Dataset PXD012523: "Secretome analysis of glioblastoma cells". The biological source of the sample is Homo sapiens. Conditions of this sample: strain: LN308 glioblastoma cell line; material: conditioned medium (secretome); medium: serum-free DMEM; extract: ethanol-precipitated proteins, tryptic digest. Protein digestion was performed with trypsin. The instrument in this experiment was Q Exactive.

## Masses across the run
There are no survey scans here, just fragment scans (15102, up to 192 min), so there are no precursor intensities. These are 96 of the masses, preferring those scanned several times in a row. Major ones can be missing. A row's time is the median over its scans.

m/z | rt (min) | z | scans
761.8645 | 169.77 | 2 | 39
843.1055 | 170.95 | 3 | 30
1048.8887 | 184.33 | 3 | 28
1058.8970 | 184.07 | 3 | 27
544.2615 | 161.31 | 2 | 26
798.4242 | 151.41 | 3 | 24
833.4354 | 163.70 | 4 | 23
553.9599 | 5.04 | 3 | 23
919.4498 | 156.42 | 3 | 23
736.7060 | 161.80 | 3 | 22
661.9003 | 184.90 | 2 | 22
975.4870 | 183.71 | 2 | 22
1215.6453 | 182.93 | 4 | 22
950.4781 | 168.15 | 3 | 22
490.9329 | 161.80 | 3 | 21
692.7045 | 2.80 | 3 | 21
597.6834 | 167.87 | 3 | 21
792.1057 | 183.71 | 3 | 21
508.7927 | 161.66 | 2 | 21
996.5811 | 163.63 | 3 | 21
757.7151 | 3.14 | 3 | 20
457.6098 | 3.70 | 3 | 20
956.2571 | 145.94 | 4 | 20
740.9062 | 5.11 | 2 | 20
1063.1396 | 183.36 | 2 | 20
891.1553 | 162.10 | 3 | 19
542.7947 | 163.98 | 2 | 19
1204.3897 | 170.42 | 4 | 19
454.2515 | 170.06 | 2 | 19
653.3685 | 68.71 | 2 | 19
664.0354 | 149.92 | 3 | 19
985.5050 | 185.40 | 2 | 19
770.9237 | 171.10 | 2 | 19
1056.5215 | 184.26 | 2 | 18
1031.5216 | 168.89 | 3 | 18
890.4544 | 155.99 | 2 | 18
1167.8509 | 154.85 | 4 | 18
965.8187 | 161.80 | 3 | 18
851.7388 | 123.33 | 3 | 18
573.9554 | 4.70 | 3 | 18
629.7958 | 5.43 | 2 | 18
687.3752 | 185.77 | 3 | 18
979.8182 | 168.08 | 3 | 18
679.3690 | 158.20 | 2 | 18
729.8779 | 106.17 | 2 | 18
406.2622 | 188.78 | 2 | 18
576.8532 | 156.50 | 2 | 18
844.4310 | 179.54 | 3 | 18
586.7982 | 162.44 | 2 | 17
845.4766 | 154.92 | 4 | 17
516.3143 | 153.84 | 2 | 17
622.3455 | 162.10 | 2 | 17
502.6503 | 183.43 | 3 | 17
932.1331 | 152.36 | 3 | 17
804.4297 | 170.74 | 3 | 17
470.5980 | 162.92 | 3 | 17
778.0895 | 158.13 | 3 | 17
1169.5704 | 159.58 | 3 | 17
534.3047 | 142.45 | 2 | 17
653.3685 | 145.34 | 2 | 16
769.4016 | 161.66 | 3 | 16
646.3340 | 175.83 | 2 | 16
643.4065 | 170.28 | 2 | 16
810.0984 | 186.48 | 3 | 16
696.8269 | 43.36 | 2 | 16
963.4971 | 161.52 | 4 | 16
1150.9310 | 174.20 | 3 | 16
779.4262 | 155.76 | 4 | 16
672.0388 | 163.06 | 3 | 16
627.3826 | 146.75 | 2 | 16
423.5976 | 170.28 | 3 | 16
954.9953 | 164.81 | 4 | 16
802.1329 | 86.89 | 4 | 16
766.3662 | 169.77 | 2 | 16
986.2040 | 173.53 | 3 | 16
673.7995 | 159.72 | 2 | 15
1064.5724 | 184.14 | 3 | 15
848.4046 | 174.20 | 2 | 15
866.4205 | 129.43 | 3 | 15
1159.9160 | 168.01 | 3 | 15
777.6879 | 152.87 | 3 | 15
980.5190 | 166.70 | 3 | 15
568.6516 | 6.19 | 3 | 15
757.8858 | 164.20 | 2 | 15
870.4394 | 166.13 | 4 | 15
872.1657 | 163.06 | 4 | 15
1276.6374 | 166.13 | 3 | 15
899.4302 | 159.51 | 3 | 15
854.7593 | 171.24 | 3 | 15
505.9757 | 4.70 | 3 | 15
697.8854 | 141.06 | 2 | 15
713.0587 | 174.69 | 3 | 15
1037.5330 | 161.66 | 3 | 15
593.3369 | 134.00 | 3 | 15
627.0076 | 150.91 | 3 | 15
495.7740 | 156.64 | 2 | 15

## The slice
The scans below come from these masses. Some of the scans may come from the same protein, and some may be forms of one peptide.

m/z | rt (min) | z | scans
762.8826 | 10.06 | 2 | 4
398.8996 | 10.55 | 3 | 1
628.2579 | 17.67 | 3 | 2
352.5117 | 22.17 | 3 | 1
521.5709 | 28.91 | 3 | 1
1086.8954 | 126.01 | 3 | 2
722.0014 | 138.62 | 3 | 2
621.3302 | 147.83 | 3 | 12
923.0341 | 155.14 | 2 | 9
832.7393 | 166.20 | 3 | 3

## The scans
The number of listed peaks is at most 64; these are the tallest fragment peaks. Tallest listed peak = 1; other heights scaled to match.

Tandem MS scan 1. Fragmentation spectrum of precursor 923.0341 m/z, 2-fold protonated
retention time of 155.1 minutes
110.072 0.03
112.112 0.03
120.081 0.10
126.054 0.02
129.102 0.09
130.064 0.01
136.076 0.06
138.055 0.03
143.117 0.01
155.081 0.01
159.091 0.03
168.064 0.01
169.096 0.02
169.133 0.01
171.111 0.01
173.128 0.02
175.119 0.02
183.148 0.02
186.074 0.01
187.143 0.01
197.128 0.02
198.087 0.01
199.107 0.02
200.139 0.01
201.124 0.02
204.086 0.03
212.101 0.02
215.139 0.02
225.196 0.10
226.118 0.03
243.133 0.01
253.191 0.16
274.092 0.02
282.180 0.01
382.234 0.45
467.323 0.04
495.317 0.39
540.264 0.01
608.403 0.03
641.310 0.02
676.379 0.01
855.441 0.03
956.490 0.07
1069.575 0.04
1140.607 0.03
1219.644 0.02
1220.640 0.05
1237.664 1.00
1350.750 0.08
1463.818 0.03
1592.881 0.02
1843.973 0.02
Peptide call: [+26.0157]-ILELLPALTTLTNHNR - good
From: Fibrillin-1 (FBN1, P35555)
Assigned peaks:
| m/z | ion |
|---|---|
| 110.072 | imm H |
| 112.112 | a1 |
| 169.096 | internal PA |
| 175.119 | y1 |
| 187.143 | internal LT-CO |
| 197.128 | internal LT-H2O |
| 215.139 | internal LT |
| 225.196 | a2 |
| 243.133 | internal LE |
| 253.191 | b2 |
| 282.180 | internal LPA |
| 382.234 | b3 |
| 467.323 | a4 |
| 495.317 | b4 |
| 540.264 | y4 |
| 608.403 | b5 |
| 641.310 | y5 |
| 855.441 | y7 |
| 956.490 | y8 |
| 1069.575 | y9 |
| 1140.607 | y10 |
| 1219.644 | y11-H2O |
| 1220.640 | y11-NH3 |
| 1237.664 | y11 |
| 1350.750 | y12 |
| 1463.818 | y13 |
| 1592.881 | y14 |

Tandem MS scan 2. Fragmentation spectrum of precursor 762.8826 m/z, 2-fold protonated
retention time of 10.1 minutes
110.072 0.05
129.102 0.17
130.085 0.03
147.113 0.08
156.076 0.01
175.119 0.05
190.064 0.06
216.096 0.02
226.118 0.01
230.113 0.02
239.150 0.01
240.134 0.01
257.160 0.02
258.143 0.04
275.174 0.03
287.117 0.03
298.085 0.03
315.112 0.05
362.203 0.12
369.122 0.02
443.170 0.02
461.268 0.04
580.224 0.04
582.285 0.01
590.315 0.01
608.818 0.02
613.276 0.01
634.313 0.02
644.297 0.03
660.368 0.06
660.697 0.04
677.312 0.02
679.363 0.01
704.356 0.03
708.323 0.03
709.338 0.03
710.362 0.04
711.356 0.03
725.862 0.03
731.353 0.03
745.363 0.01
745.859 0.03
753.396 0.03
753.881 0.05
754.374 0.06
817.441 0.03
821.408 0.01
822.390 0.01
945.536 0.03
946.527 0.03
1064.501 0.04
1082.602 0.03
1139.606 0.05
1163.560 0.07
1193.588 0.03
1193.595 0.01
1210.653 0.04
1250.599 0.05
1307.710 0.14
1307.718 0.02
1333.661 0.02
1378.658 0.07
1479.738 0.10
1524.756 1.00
Peptide call: [+57.0215]-C[+57.0215]PAGHKLNEVSQK - good
From: Fibrillin-1 (FBN1, P35555)
Assigned peaks:
| m/z | ion |
|---|---|
| 110.072 | imm H |
| 129.102 | y1-H2O |
| 130.085 | y1-NH3 |
| 147.113 | y1 |
| 190.064 | a1 |
| 226.118 | internal PAG |
| 257.160 | y2-H2O |
| 258.143 | y2-NH3 |
| 275.174 | y2 |
| 287.117 | a2 |
| 315.112 | b2 |
| 362.203 | y3 |
| 443.170 | b4 |
| 461.268 | y4 |
| 580.224 | b5 |
| 582.285 | b10 2+ |
| 590.315 | y5 |
| 704.356 | y6 |
| 708.323 | b6 |
| 753.881 | precursor-H2O 2+ |
| 754.374 | precursor-NH3 2+ |
| 817.441 | y7 |
| 821.408 | b7 |
| 945.536 | y8 |
| 1064.501 | b9 |
| 1082.602 | y9 |
| 1139.606 | y10 |
| 1163.560 | b10 |
| 1210.653 | y11 |
| 1250.599 | b11 |
| 1307.710 | y12 |
| 1378.658 | b12 |
| 1524.756 | precursor |

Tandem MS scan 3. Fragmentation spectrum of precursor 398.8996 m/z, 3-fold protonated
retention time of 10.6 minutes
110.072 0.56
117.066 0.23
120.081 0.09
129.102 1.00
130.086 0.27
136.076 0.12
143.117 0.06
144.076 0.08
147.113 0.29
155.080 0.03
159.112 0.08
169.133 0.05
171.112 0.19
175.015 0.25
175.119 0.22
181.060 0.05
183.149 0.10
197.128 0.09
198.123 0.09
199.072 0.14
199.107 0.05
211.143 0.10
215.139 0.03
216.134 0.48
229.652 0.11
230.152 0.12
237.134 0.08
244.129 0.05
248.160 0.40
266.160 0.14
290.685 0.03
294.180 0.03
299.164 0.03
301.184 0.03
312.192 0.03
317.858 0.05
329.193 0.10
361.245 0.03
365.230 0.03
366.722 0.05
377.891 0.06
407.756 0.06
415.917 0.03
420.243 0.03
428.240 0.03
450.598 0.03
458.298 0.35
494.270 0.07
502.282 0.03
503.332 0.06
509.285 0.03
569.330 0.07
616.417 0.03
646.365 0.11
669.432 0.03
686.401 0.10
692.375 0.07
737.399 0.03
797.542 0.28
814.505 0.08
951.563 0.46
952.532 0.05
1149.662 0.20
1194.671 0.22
Peptide call: [+57.0215]-SVHKVEPITK - tentative; else SVH[+57.0215]KVEPITK - speculative
Same sequence; the site is what is uncertain.
From: Proteasome subunit alpha type-2 (PSMA2, P25787), if the peptide is right
Assigned peaks for the first candidate:
| m/z | ion |
|---|---|
| 110.072 | imm H |
| 117.066 | a1 |
| 129.102 | y1-H2O |
| 130.086 | y1-NH3 |
| 147.113 | y1 |
| 183.149 | internal PI-CO |
| 197.128 | internal IT-H2O |
| 211.143 | internal PI |
| 215.139 | internal IT |
| 216.134 | a2 |
| 229.652 | y4 2+ |
| 230.152 | y2-H2O |
| 237.134 | internal VH |
| 244.129 | b2 |
| 248.160 | y2 |
| 266.160 | internal HK |
| 294.180 | internal PIT-H2O |
| 312.192 | internal PIT |
| 317.858 | y8 3+ |
| 361.245 | y3 |
| 365.230 | internal VHK |
| 407.756 | y7 2+ |
| 458.298 | y4 |
| 494.270 | internal HKVE |
| 509.285 | b4 |
| 569.330 | y5-H2O |
| 686.401 | y6 |
| 737.399 | b6 |
| 814.505 | y7 |
| 951.563 | y8 |

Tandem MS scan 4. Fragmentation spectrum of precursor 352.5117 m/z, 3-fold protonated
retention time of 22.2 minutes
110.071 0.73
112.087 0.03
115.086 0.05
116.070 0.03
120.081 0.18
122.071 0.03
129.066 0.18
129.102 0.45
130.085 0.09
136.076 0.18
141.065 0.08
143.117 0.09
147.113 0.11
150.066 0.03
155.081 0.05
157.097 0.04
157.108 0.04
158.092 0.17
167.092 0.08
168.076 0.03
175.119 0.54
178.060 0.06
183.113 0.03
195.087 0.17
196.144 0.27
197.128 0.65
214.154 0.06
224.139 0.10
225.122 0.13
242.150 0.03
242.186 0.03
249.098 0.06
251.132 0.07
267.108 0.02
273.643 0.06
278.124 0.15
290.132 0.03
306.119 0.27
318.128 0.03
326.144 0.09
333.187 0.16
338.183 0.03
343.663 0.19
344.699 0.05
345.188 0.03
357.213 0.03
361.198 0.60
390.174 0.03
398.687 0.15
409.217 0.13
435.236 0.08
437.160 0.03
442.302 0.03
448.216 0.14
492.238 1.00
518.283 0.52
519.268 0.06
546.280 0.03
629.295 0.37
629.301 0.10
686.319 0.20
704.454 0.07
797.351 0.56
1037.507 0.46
Peptide call: QLQGHMWR - firm
From: Enolase-phosphatase E1 (ENOPH1, Q9UHY7)
Assigned peaks:
| m/z | ion |
|---|---|
| 110.071 | imm H |
| 112.087 | imm R-NH3 |
| 157.108 | y1-H2O |
| 158.092 | y1-NH3 |
| 167.092 | internal GH-CO |
| 175.119 | y1 |
| 195.087 | internal GH |
| 214.154 | a2 |
| 224.139 | b2-H2O |
| 225.122 | b2-NH3 |
| 242.150 | b2 |
| 273.643 | b5-H2O 2+ |
| 290.132 | internal MW-CO |
| 318.128 | internal MW |
| 343.663 | y5 2+ |
| 361.198 | y2 |
| 409.217 | b4-H2O |
| 492.238 | y3 |
| 546.280 | b5-H2O |
| 629.295 | y4 |
| 686.319 | y5 |
| 797.351 | y6-NH3 |

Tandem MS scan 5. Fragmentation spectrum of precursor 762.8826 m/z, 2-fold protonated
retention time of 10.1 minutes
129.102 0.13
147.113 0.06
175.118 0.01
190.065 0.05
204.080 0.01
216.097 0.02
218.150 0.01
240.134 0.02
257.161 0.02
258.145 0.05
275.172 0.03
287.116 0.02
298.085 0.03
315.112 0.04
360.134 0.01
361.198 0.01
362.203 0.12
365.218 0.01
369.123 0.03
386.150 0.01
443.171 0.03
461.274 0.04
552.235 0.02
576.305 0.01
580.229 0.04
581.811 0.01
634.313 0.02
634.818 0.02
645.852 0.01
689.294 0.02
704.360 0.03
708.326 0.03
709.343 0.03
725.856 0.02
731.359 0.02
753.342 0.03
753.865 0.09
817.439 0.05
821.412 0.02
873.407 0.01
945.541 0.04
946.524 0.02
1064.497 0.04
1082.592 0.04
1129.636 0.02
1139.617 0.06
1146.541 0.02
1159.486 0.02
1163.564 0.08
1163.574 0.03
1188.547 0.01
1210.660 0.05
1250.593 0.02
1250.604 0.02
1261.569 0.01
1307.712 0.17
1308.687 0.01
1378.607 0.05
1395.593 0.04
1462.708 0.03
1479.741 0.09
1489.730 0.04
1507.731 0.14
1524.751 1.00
The same precursor as scan 2 and at about the same time. Recurring here: that scan's y4, y6, y7, y8, y9, y10, y11 and y12.
Peptide call: [+57.0215]-C[+57.0215]PAGHKLNEVSQK - good
From: Fibrillin-1 (FBN1, P35555)
Assigned peaks:
| m/z | ion |
|---|---|
| 129.102 | y1-H2O |
| 147.113 | y1 |
| 190.065 | a1 |
| 257.161 | y2-H2O |
| 258.145 | y2-NH3 |
| 275.172 | y2 |
| 287.116 | a2 |
| 315.112 | b2 |
| 362.203 | y3 |
| 386.150 | b3 |
| 443.171 | b4 |
| 461.274 | y4 |
| 552.235 | a5 |
| 580.229 | b5 |
| 645.852 | y12-NH3 2+ |
| 704.360 | y6 |
| 708.326 | b6 |
| 817.439 | y7 |
| 821.412 | b7 |
| 945.541 | y8 |
| 1064.497 | b9 |
| 1082.592 | y9 |
| 1139.617 | y10 |
| 1146.541 | b10-NH3 |
| 1163.564 | b10 |
| 1210.660 | y11 |
| 1250.593 | b11 |
| 1307.712 | y12 |
| 1524.751 | precursor |

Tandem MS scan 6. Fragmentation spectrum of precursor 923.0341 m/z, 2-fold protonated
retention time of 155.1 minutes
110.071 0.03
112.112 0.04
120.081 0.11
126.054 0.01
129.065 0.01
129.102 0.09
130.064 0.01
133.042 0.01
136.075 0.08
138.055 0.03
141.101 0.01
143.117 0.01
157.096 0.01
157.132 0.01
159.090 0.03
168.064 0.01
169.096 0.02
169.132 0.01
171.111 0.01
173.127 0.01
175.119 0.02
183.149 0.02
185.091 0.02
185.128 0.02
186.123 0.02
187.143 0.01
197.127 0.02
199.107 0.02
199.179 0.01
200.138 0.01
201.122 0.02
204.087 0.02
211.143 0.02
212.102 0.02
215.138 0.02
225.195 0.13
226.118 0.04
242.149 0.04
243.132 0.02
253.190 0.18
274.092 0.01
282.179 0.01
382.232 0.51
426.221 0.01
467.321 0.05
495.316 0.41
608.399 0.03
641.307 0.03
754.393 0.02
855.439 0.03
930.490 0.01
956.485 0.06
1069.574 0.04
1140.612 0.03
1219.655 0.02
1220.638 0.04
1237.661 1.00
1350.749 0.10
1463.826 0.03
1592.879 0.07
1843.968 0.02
The same precursor as scan 1 and at about the same time. Shared peaks include scan 1's y7, y8, y9, y10, y11, y12, y13 and y14.
Peptide call: [+26.0157]-ILELLPALTTLTNHNR - good
From: Fibrillin-1 (FBN1, P35555)
Assigned peaks:
| m/z | ion |
|---|---|
| 110.071 | imm H |
| 112.112 | a1 |
| 141.101 | internal PA-CO |
| 157.132 | internal AL-CO |
| 169.096 | internal PA |
| 175.119 | y1 |
| 183.149 | internal LP-CO |
| 185.128 | internal AL |
| 187.143 | internal LT-CO |
| 197.127 | internal LT-H2O |
| 211.143 | internal LP |
| 215.138 | internal LT |
| 225.195 | a2 |
| 243.132 | internal LE |
| 253.190 | b2 |
| 282.179 | internal LPA |
| 382.232 | b3 |
| 426.221 | y3 |
| 467.321 | a4 |
| 495.316 | b4 |
| 608.399 | b5 |
| 641.307 | y5 |
| 754.393 | y6 |
| 855.439 | y7 |
| 956.485 | y8 |
| 1069.574 | y9 |
| 1140.612 | y10 |
| 1219.655 | y11-H2O |
| 1220.638 | y11-NH3 |
| 1237.661 | y11 |
| 1350.749 | y12 |
| 1463.826 | y13 |
| 1592.879 | y14 |

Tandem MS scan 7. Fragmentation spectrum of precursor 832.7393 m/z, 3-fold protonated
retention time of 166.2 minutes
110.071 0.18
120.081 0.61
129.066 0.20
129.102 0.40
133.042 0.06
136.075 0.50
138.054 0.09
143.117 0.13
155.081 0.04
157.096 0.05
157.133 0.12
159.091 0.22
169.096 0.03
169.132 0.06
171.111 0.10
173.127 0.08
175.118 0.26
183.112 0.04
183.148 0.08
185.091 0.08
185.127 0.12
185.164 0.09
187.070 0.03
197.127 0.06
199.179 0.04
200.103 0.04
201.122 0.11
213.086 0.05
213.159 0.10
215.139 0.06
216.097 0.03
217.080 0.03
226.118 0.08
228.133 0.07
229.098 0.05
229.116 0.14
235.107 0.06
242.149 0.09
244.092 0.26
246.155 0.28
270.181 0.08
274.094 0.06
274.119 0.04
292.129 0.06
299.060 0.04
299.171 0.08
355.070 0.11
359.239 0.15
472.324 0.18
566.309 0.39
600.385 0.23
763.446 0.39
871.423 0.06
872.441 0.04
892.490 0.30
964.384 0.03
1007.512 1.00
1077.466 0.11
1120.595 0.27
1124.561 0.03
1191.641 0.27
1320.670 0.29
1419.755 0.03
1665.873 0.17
Peptide call: GADFDSWGQLVEAIDEYQILAR - firm
From: Axin interactor, dorsalization-associated protein (AIDA, Q96BJ3)
Assigned peaks:
| m/z | ion |
|---|---|
| 120.081 | imm F |
| 129.066 | b2 |
| 136.075 | imm Y |
| 157.133 | internal AI-CO |
| 159.091 | imm W |
| 175.118 | y1 |
| 185.127 | internal AI |
| 185.164 | internal LV-CO |
| 187.070 | internal AD |
| 201.122 | internal VE-CO |
| 213.159 | internal LV |
| 216.097 | a3 |
| 229.116 | internal VE |
| 242.149 | internal QL |
| 244.092 | b3 |
| 246.155 | y2 |
| 274.119 | internal SW |
| 292.129 | internal YQ |
| 299.171 | internal GQL |
| 359.239 | y3 |
| 472.324 | y4 |
| 600.385 | y5 |
| 763.446 | y6 |
| 892.490 | y7 |
| 964.384 | b9 |
| 1007.512 | y8 |
| 1077.466 | b10 |
| 1120.595 | y9 |
| 1191.641 | y10 |
| 1320.670 | y11 |
| 1419.755 | y12 |

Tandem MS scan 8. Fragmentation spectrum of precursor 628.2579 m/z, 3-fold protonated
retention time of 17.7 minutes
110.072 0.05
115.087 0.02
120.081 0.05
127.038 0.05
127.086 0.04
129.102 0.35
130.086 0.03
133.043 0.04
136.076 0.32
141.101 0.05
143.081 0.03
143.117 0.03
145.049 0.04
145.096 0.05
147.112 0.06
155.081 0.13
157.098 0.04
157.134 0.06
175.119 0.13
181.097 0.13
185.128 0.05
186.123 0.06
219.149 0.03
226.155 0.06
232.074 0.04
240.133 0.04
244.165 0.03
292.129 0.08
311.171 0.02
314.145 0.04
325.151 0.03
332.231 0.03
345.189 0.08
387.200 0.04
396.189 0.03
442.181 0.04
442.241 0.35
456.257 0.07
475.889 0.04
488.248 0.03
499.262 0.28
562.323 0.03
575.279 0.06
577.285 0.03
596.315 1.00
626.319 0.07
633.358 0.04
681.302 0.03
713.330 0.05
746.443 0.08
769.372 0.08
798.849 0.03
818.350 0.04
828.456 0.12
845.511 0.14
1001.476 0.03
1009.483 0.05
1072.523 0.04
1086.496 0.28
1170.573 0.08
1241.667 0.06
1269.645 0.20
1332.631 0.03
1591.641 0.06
Peptide call: YQC[+57.0215]AC[+57.0215]NPGYH[+57.0215]STPDR - fair
From: Fibrillin-1 (FBN1, P35555), if the peptide is right
Assigned peaks:
| m/z | ion |
|---|---|
| 110.072 | imm H |
| 133.043 | imm C(cam) |
| 136.076 | imm Y |
| 175.119 | y1 |
| 292.129 | b2 |
| 387.200 | y3 |
| 488.248 | y4 |
| 575.279 | y5 |
| 1086.496 | y9 |
| 1591.641 | y13 |

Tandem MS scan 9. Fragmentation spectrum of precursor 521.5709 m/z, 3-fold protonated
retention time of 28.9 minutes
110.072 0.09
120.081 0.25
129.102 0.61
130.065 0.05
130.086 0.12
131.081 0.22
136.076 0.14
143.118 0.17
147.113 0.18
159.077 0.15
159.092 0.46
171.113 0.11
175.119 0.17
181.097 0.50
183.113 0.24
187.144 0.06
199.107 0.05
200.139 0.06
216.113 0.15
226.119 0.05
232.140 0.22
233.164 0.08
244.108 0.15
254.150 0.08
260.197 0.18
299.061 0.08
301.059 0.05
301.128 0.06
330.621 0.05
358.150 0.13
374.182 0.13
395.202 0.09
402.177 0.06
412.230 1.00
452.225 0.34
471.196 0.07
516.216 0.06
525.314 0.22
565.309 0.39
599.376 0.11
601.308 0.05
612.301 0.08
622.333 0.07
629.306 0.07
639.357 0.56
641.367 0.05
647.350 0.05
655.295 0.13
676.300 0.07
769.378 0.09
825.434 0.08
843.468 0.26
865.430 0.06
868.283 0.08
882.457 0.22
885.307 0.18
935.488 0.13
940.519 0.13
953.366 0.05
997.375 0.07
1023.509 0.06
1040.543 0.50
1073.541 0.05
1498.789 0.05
Peptide call: C[+57.0215]QHGC[+57.0215]QNIIGGYR - tentative; else C[+57.0215]QHGC[+57.0215]QNILGGYR - tentative
The I/L forms fit the peaks equally well.
From: Fibrillin-1 (FBN1, P35555) (or a close relative)
Assigned peaks for the first candidate:
| m/z | ion |
|---|---|
| 110.072 | imm H |
| 136.076 | imm Y |
| 175.119 | y1 |
| 395.202 | y3 |
| 452.225 | y4 |
| 565.309 | y5 |
| 868.283 | b7-NH3 |
| 885.307 | b7 |

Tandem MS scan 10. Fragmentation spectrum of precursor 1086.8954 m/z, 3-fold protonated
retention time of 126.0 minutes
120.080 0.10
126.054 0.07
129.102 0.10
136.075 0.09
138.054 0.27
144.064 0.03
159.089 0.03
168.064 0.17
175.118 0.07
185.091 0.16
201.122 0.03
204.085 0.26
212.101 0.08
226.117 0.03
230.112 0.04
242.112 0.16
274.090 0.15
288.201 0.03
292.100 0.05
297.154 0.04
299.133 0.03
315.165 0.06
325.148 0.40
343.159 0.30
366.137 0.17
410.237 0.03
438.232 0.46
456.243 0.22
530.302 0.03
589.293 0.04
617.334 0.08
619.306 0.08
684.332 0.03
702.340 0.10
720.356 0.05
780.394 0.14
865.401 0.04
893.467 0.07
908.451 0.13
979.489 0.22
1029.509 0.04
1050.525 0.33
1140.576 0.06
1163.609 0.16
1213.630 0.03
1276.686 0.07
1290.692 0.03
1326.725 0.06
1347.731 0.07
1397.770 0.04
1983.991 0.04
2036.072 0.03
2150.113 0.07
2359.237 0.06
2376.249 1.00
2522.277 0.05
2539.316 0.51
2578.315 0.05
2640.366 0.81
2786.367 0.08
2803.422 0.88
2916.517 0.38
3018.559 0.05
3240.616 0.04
Peptide call: [+42.0106]-AAGTLYTYPENWRAFKALIAAQYSGAQVR - firm
From: Elongation factor 1-gamma (EEF1G, P26641)
Assigned peaks:
| m/z | ion |
|---|---|
| 120.080 | imm F |
| 136.075 | imm Y |
| 159.089 | imm W |
| 175.118 | y1 |
| 185.091 | b2 |
| 212.101 | internal AGT-H2O |
| 230.112 | internal AGT |
| 242.112 | b3 |
| 315.165 | a4 |
| 325.148 | b4-H2O |
| 343.159 | b4 |
| 438.232 | b5-H2O |
| 456.243 | b5 |
| 530.302 | y5 |
| 617.334 | y6 |
| 619.306 | b6 |
| 702.340 | b7-H2O |
| 720.356 | b7 |
| 780.394 | y7 |
| 865.401 | b8-H2O |
| 908.451 | y8 |
| 979.489 | y9 |
| 1050.525 | y10 |
| 1140.576 | b20 2+ |
| 1163.609 | y11 |
| 1276.686 | y12 |
| 1347.731 | y13 |
| 2359.237 | y21-NH3 |
| 2376.249 | y21 |
| 2522.277 | y22-NH3 |
| 2539.316 | y22 |
| 2640.366 | y23 |
| 2786.367 | b25 |
| 2803.422 | y24 |
| 2916.517 | y25 |

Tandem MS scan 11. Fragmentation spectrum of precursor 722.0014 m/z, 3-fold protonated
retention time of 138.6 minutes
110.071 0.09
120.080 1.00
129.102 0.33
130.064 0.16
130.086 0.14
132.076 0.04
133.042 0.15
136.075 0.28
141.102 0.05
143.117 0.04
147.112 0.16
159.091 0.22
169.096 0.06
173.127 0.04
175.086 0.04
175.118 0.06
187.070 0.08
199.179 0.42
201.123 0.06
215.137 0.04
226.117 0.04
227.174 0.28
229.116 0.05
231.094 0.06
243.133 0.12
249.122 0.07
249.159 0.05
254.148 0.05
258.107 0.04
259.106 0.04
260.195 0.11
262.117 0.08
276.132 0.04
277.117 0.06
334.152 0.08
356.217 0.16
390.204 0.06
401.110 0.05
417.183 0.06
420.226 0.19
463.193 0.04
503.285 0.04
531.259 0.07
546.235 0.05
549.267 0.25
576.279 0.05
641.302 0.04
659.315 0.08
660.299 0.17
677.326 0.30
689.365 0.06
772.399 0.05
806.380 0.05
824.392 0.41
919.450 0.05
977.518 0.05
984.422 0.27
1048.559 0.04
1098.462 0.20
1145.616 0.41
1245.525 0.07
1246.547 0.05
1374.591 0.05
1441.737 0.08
Peptide call: ILEFWTEFNC[+57.0215]FQEC[+57.0215]LK - firm
From: Isoleucine--tRNA ligase, cytoplasmic (IARS1, P41252)
Assigned peaks:
| m/z | ion |
|---|---|
| 120.080 | imm F |
| 129.102 | y1-H2O |
| 130.086 | y1-NH3 |
| 133.042 | imm C(cam) |
| 147.112 | y1 |
| 159.091 | imm W |
| 199.179 | a2 |
| 215.137 | internal LE-CO |
| 227.174 | b2 |
| 243.133 | internal LE |
| 249.122 | internal EF-CO |
| 258.107 | internal QE |
| 259.106 | internal EF-H2O |
| 260.195 | y2 |
| 262.117 | internal FN |
| 276.132 | internal FQ |
| 277.117 | internal EF |
| 334.152 | internal FW |
| 356.217 | b3 |
| 420.226 | y3 |
| 463.193 | internal EFW |
| 503.285 | b4 |
| 531.259 | y4-H2O |
| 549.267 | y4 |
| 576.279 | internal LEFW |
| 659.315 | y5-H2O |
| 660.299 | y5-NH3 |
| 677.326 | y5 |
| 689.365 | b5 |
| 772.399 | b6-H2O |
| 806.380 | y6-H2O |
| 824.392 | y6 |
| 919.450 | b7 |
| 984.422 | y7 |
| 1098.462 | y8 |
| 1245.525 | y9 |

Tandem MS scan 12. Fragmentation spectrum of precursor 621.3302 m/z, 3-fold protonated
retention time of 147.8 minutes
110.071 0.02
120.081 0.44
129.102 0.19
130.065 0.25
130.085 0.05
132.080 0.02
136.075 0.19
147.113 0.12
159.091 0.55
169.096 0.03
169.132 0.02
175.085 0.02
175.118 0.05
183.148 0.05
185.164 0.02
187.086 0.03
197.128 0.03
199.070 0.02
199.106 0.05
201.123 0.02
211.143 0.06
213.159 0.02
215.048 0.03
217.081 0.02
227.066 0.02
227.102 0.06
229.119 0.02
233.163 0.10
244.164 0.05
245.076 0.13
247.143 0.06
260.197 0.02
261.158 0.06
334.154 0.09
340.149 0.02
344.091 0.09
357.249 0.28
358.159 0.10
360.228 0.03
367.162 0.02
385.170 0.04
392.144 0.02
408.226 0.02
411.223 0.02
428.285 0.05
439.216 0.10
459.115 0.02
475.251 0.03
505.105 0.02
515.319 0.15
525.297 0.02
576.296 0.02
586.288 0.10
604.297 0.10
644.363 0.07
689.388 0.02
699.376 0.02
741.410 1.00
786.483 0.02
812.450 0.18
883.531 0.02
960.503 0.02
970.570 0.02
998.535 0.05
Peptide call: EDLVFIFWAPESAPLK - firm
From: Cofilin-1 (CFL1, P23528) (or a close relative)
Assigned peaks:
| m/z | ion |
|---|---|
| 120.081 | imm F |
| 129.102 | y1-H2O |
| 130.085 | y1-NH3 |
| 147.113 | y1 |
| 159.091 | imm W |
| 169.096 | internal AP |
| 183.148 | internal PL-CO |
| 185.164 | internal LV-CO |
| 199.106 | internal PE-CO |
| 201.123 | internal DL-CO |
| 211.143 | internal PL |
| 213.159 | internal LV |
| 217.081 | a2 |
| 227.066 | b2-H2O |
| 227.102 | internal PE |
| 229.119 | internal DL |
| 233.163 | internal FI-CO |
| 245.076 | b2 |
| 247.143 | internal VF |
| 260.197 | y2 |
| 261.158 | internal FI |
| 334.154 | internal FW |
| 340.149 | b3-H2O |
| 357.249 | y3 |
| 358.159 | b3 |
| 360.228 | internal LVF |
| 385.170 | internal APES |
| 408.226 | internal FIF |
| 428.285 | y4 |
| 439.216 | b4-H2O |
| 475.251 | internal DLVF |
| 515.319 | y5 |
| 586.288 | b5-H2O |
| 604.297 | b5 |
| 644.363 | y6 |
| 699.376 | b6-H2O |
| 741.410 | y7 |
| 812.450 | y8 |
| 998.535 | y9 |

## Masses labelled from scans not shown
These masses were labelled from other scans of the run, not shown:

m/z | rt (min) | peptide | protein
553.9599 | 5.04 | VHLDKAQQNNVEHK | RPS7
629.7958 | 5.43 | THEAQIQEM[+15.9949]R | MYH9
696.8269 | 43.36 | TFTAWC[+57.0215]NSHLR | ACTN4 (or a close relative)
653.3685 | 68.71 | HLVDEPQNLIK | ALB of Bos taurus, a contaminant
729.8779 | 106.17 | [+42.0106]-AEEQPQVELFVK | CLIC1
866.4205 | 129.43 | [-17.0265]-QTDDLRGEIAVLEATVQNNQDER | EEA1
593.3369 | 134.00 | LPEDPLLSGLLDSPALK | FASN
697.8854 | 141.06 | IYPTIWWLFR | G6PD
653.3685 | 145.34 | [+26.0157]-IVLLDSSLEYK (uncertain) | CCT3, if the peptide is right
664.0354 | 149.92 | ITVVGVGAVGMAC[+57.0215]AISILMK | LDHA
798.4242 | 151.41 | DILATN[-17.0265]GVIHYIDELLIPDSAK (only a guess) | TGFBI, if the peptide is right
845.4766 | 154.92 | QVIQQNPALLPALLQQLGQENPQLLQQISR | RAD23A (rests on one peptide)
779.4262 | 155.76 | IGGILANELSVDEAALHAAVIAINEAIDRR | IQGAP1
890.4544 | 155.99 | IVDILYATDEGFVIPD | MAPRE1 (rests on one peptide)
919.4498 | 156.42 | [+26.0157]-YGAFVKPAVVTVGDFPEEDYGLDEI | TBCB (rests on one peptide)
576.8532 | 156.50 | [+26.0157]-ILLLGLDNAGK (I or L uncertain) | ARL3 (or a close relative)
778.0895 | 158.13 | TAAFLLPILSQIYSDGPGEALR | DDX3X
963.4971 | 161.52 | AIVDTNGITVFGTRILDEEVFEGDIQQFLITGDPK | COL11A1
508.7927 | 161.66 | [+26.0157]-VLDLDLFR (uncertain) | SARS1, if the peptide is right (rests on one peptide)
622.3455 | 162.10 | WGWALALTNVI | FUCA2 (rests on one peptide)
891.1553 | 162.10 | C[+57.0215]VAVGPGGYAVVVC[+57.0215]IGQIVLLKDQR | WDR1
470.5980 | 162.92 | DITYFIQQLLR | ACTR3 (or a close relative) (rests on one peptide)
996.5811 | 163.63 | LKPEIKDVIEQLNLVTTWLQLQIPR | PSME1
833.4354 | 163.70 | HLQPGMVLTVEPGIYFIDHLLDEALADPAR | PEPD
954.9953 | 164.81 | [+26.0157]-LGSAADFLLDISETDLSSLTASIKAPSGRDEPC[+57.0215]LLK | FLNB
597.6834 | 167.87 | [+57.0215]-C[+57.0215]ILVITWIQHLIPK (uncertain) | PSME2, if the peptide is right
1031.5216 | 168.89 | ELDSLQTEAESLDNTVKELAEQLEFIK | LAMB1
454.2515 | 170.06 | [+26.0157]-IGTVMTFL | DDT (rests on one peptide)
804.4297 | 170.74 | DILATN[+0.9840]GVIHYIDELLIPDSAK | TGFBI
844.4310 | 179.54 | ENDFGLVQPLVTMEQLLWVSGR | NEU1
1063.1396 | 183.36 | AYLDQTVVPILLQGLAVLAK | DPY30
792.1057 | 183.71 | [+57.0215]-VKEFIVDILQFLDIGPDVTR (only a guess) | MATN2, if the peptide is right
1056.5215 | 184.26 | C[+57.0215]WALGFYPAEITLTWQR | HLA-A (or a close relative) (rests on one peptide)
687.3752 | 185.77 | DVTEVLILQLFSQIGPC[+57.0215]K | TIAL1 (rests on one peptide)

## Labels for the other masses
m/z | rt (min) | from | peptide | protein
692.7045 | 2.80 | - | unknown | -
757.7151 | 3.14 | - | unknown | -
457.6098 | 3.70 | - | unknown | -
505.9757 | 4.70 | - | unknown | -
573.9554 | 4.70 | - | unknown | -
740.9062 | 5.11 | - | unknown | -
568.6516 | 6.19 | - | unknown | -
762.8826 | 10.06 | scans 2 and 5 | [+57.0215]-C[+57.0215]PAGHKLNEVSQK | FBN1
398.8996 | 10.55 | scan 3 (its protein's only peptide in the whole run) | [+57.0215]-SVHKVEPITK (only a guess) | PSMA2, if the peptide is right (rests on one peptide)
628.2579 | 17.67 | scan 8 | YQC[+57.0215]AC[+57.0215]NPGYH[+57.0215]STPDR (uncertain) | FBN1, if the peptide is right
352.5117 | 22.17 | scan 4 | QLQGHMWR | ENOPH1
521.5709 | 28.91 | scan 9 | C[+57.0215]QHGC[+57.0215]QNIIGGYR (I or L uncertain) | FBN1 (or a close relative)
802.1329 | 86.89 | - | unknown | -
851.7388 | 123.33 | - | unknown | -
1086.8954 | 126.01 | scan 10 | [+42.0106]-AAGTLYTYPENWRAFKALIAAQYSGAQVR | EEF1G
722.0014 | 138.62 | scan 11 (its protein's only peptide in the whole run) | ILEFWTEFNC[+57.0215]FQEC[+57.0215]LK | IARS1 (rests on one peptide)
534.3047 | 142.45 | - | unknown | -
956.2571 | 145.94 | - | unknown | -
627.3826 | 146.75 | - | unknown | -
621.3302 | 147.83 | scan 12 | EDLVFIFWAPESAPLK | CFL1 (or a close relative)
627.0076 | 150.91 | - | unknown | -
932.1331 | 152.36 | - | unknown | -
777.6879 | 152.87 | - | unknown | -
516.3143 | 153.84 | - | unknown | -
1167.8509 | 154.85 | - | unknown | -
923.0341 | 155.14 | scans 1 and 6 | [+26.0157]-ILELLPALTTLTNHNR | FBN1
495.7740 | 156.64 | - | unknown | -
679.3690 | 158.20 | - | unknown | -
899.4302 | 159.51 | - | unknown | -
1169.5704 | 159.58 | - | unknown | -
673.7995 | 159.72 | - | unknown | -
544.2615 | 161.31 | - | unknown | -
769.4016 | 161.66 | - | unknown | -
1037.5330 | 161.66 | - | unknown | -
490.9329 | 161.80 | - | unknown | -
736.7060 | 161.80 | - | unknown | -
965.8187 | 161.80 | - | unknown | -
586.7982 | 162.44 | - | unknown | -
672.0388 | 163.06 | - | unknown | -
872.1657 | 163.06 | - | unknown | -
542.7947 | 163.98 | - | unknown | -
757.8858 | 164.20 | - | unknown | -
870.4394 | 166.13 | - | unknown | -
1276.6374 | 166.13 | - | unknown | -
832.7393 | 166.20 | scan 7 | GADFDSWGQLVEAIDEYQILAR | AIDA
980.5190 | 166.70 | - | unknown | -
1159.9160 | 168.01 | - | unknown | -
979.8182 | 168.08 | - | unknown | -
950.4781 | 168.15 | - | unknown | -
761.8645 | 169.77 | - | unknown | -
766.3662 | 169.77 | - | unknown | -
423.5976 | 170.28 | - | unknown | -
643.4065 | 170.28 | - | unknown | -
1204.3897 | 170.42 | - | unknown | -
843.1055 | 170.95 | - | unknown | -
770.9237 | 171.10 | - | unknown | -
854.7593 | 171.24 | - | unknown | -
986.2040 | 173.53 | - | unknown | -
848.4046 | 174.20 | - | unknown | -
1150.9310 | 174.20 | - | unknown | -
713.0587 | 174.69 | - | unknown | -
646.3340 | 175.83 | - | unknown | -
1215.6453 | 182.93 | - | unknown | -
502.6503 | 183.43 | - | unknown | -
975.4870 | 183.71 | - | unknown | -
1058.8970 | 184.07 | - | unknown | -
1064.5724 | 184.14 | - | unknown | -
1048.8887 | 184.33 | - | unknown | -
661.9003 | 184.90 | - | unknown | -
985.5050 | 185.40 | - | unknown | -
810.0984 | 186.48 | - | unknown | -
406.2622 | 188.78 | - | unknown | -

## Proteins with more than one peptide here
- Scans 1, 2, 5, 6 and 9: 3 peptides of Fibrillin-1 (FBN1, P35555). These scans cover residues 273-285, 2577-2589 and 2777-2792 of its 2871 residues. 1 of the peptides could also come from a close relative. Scan 8 may belong here too.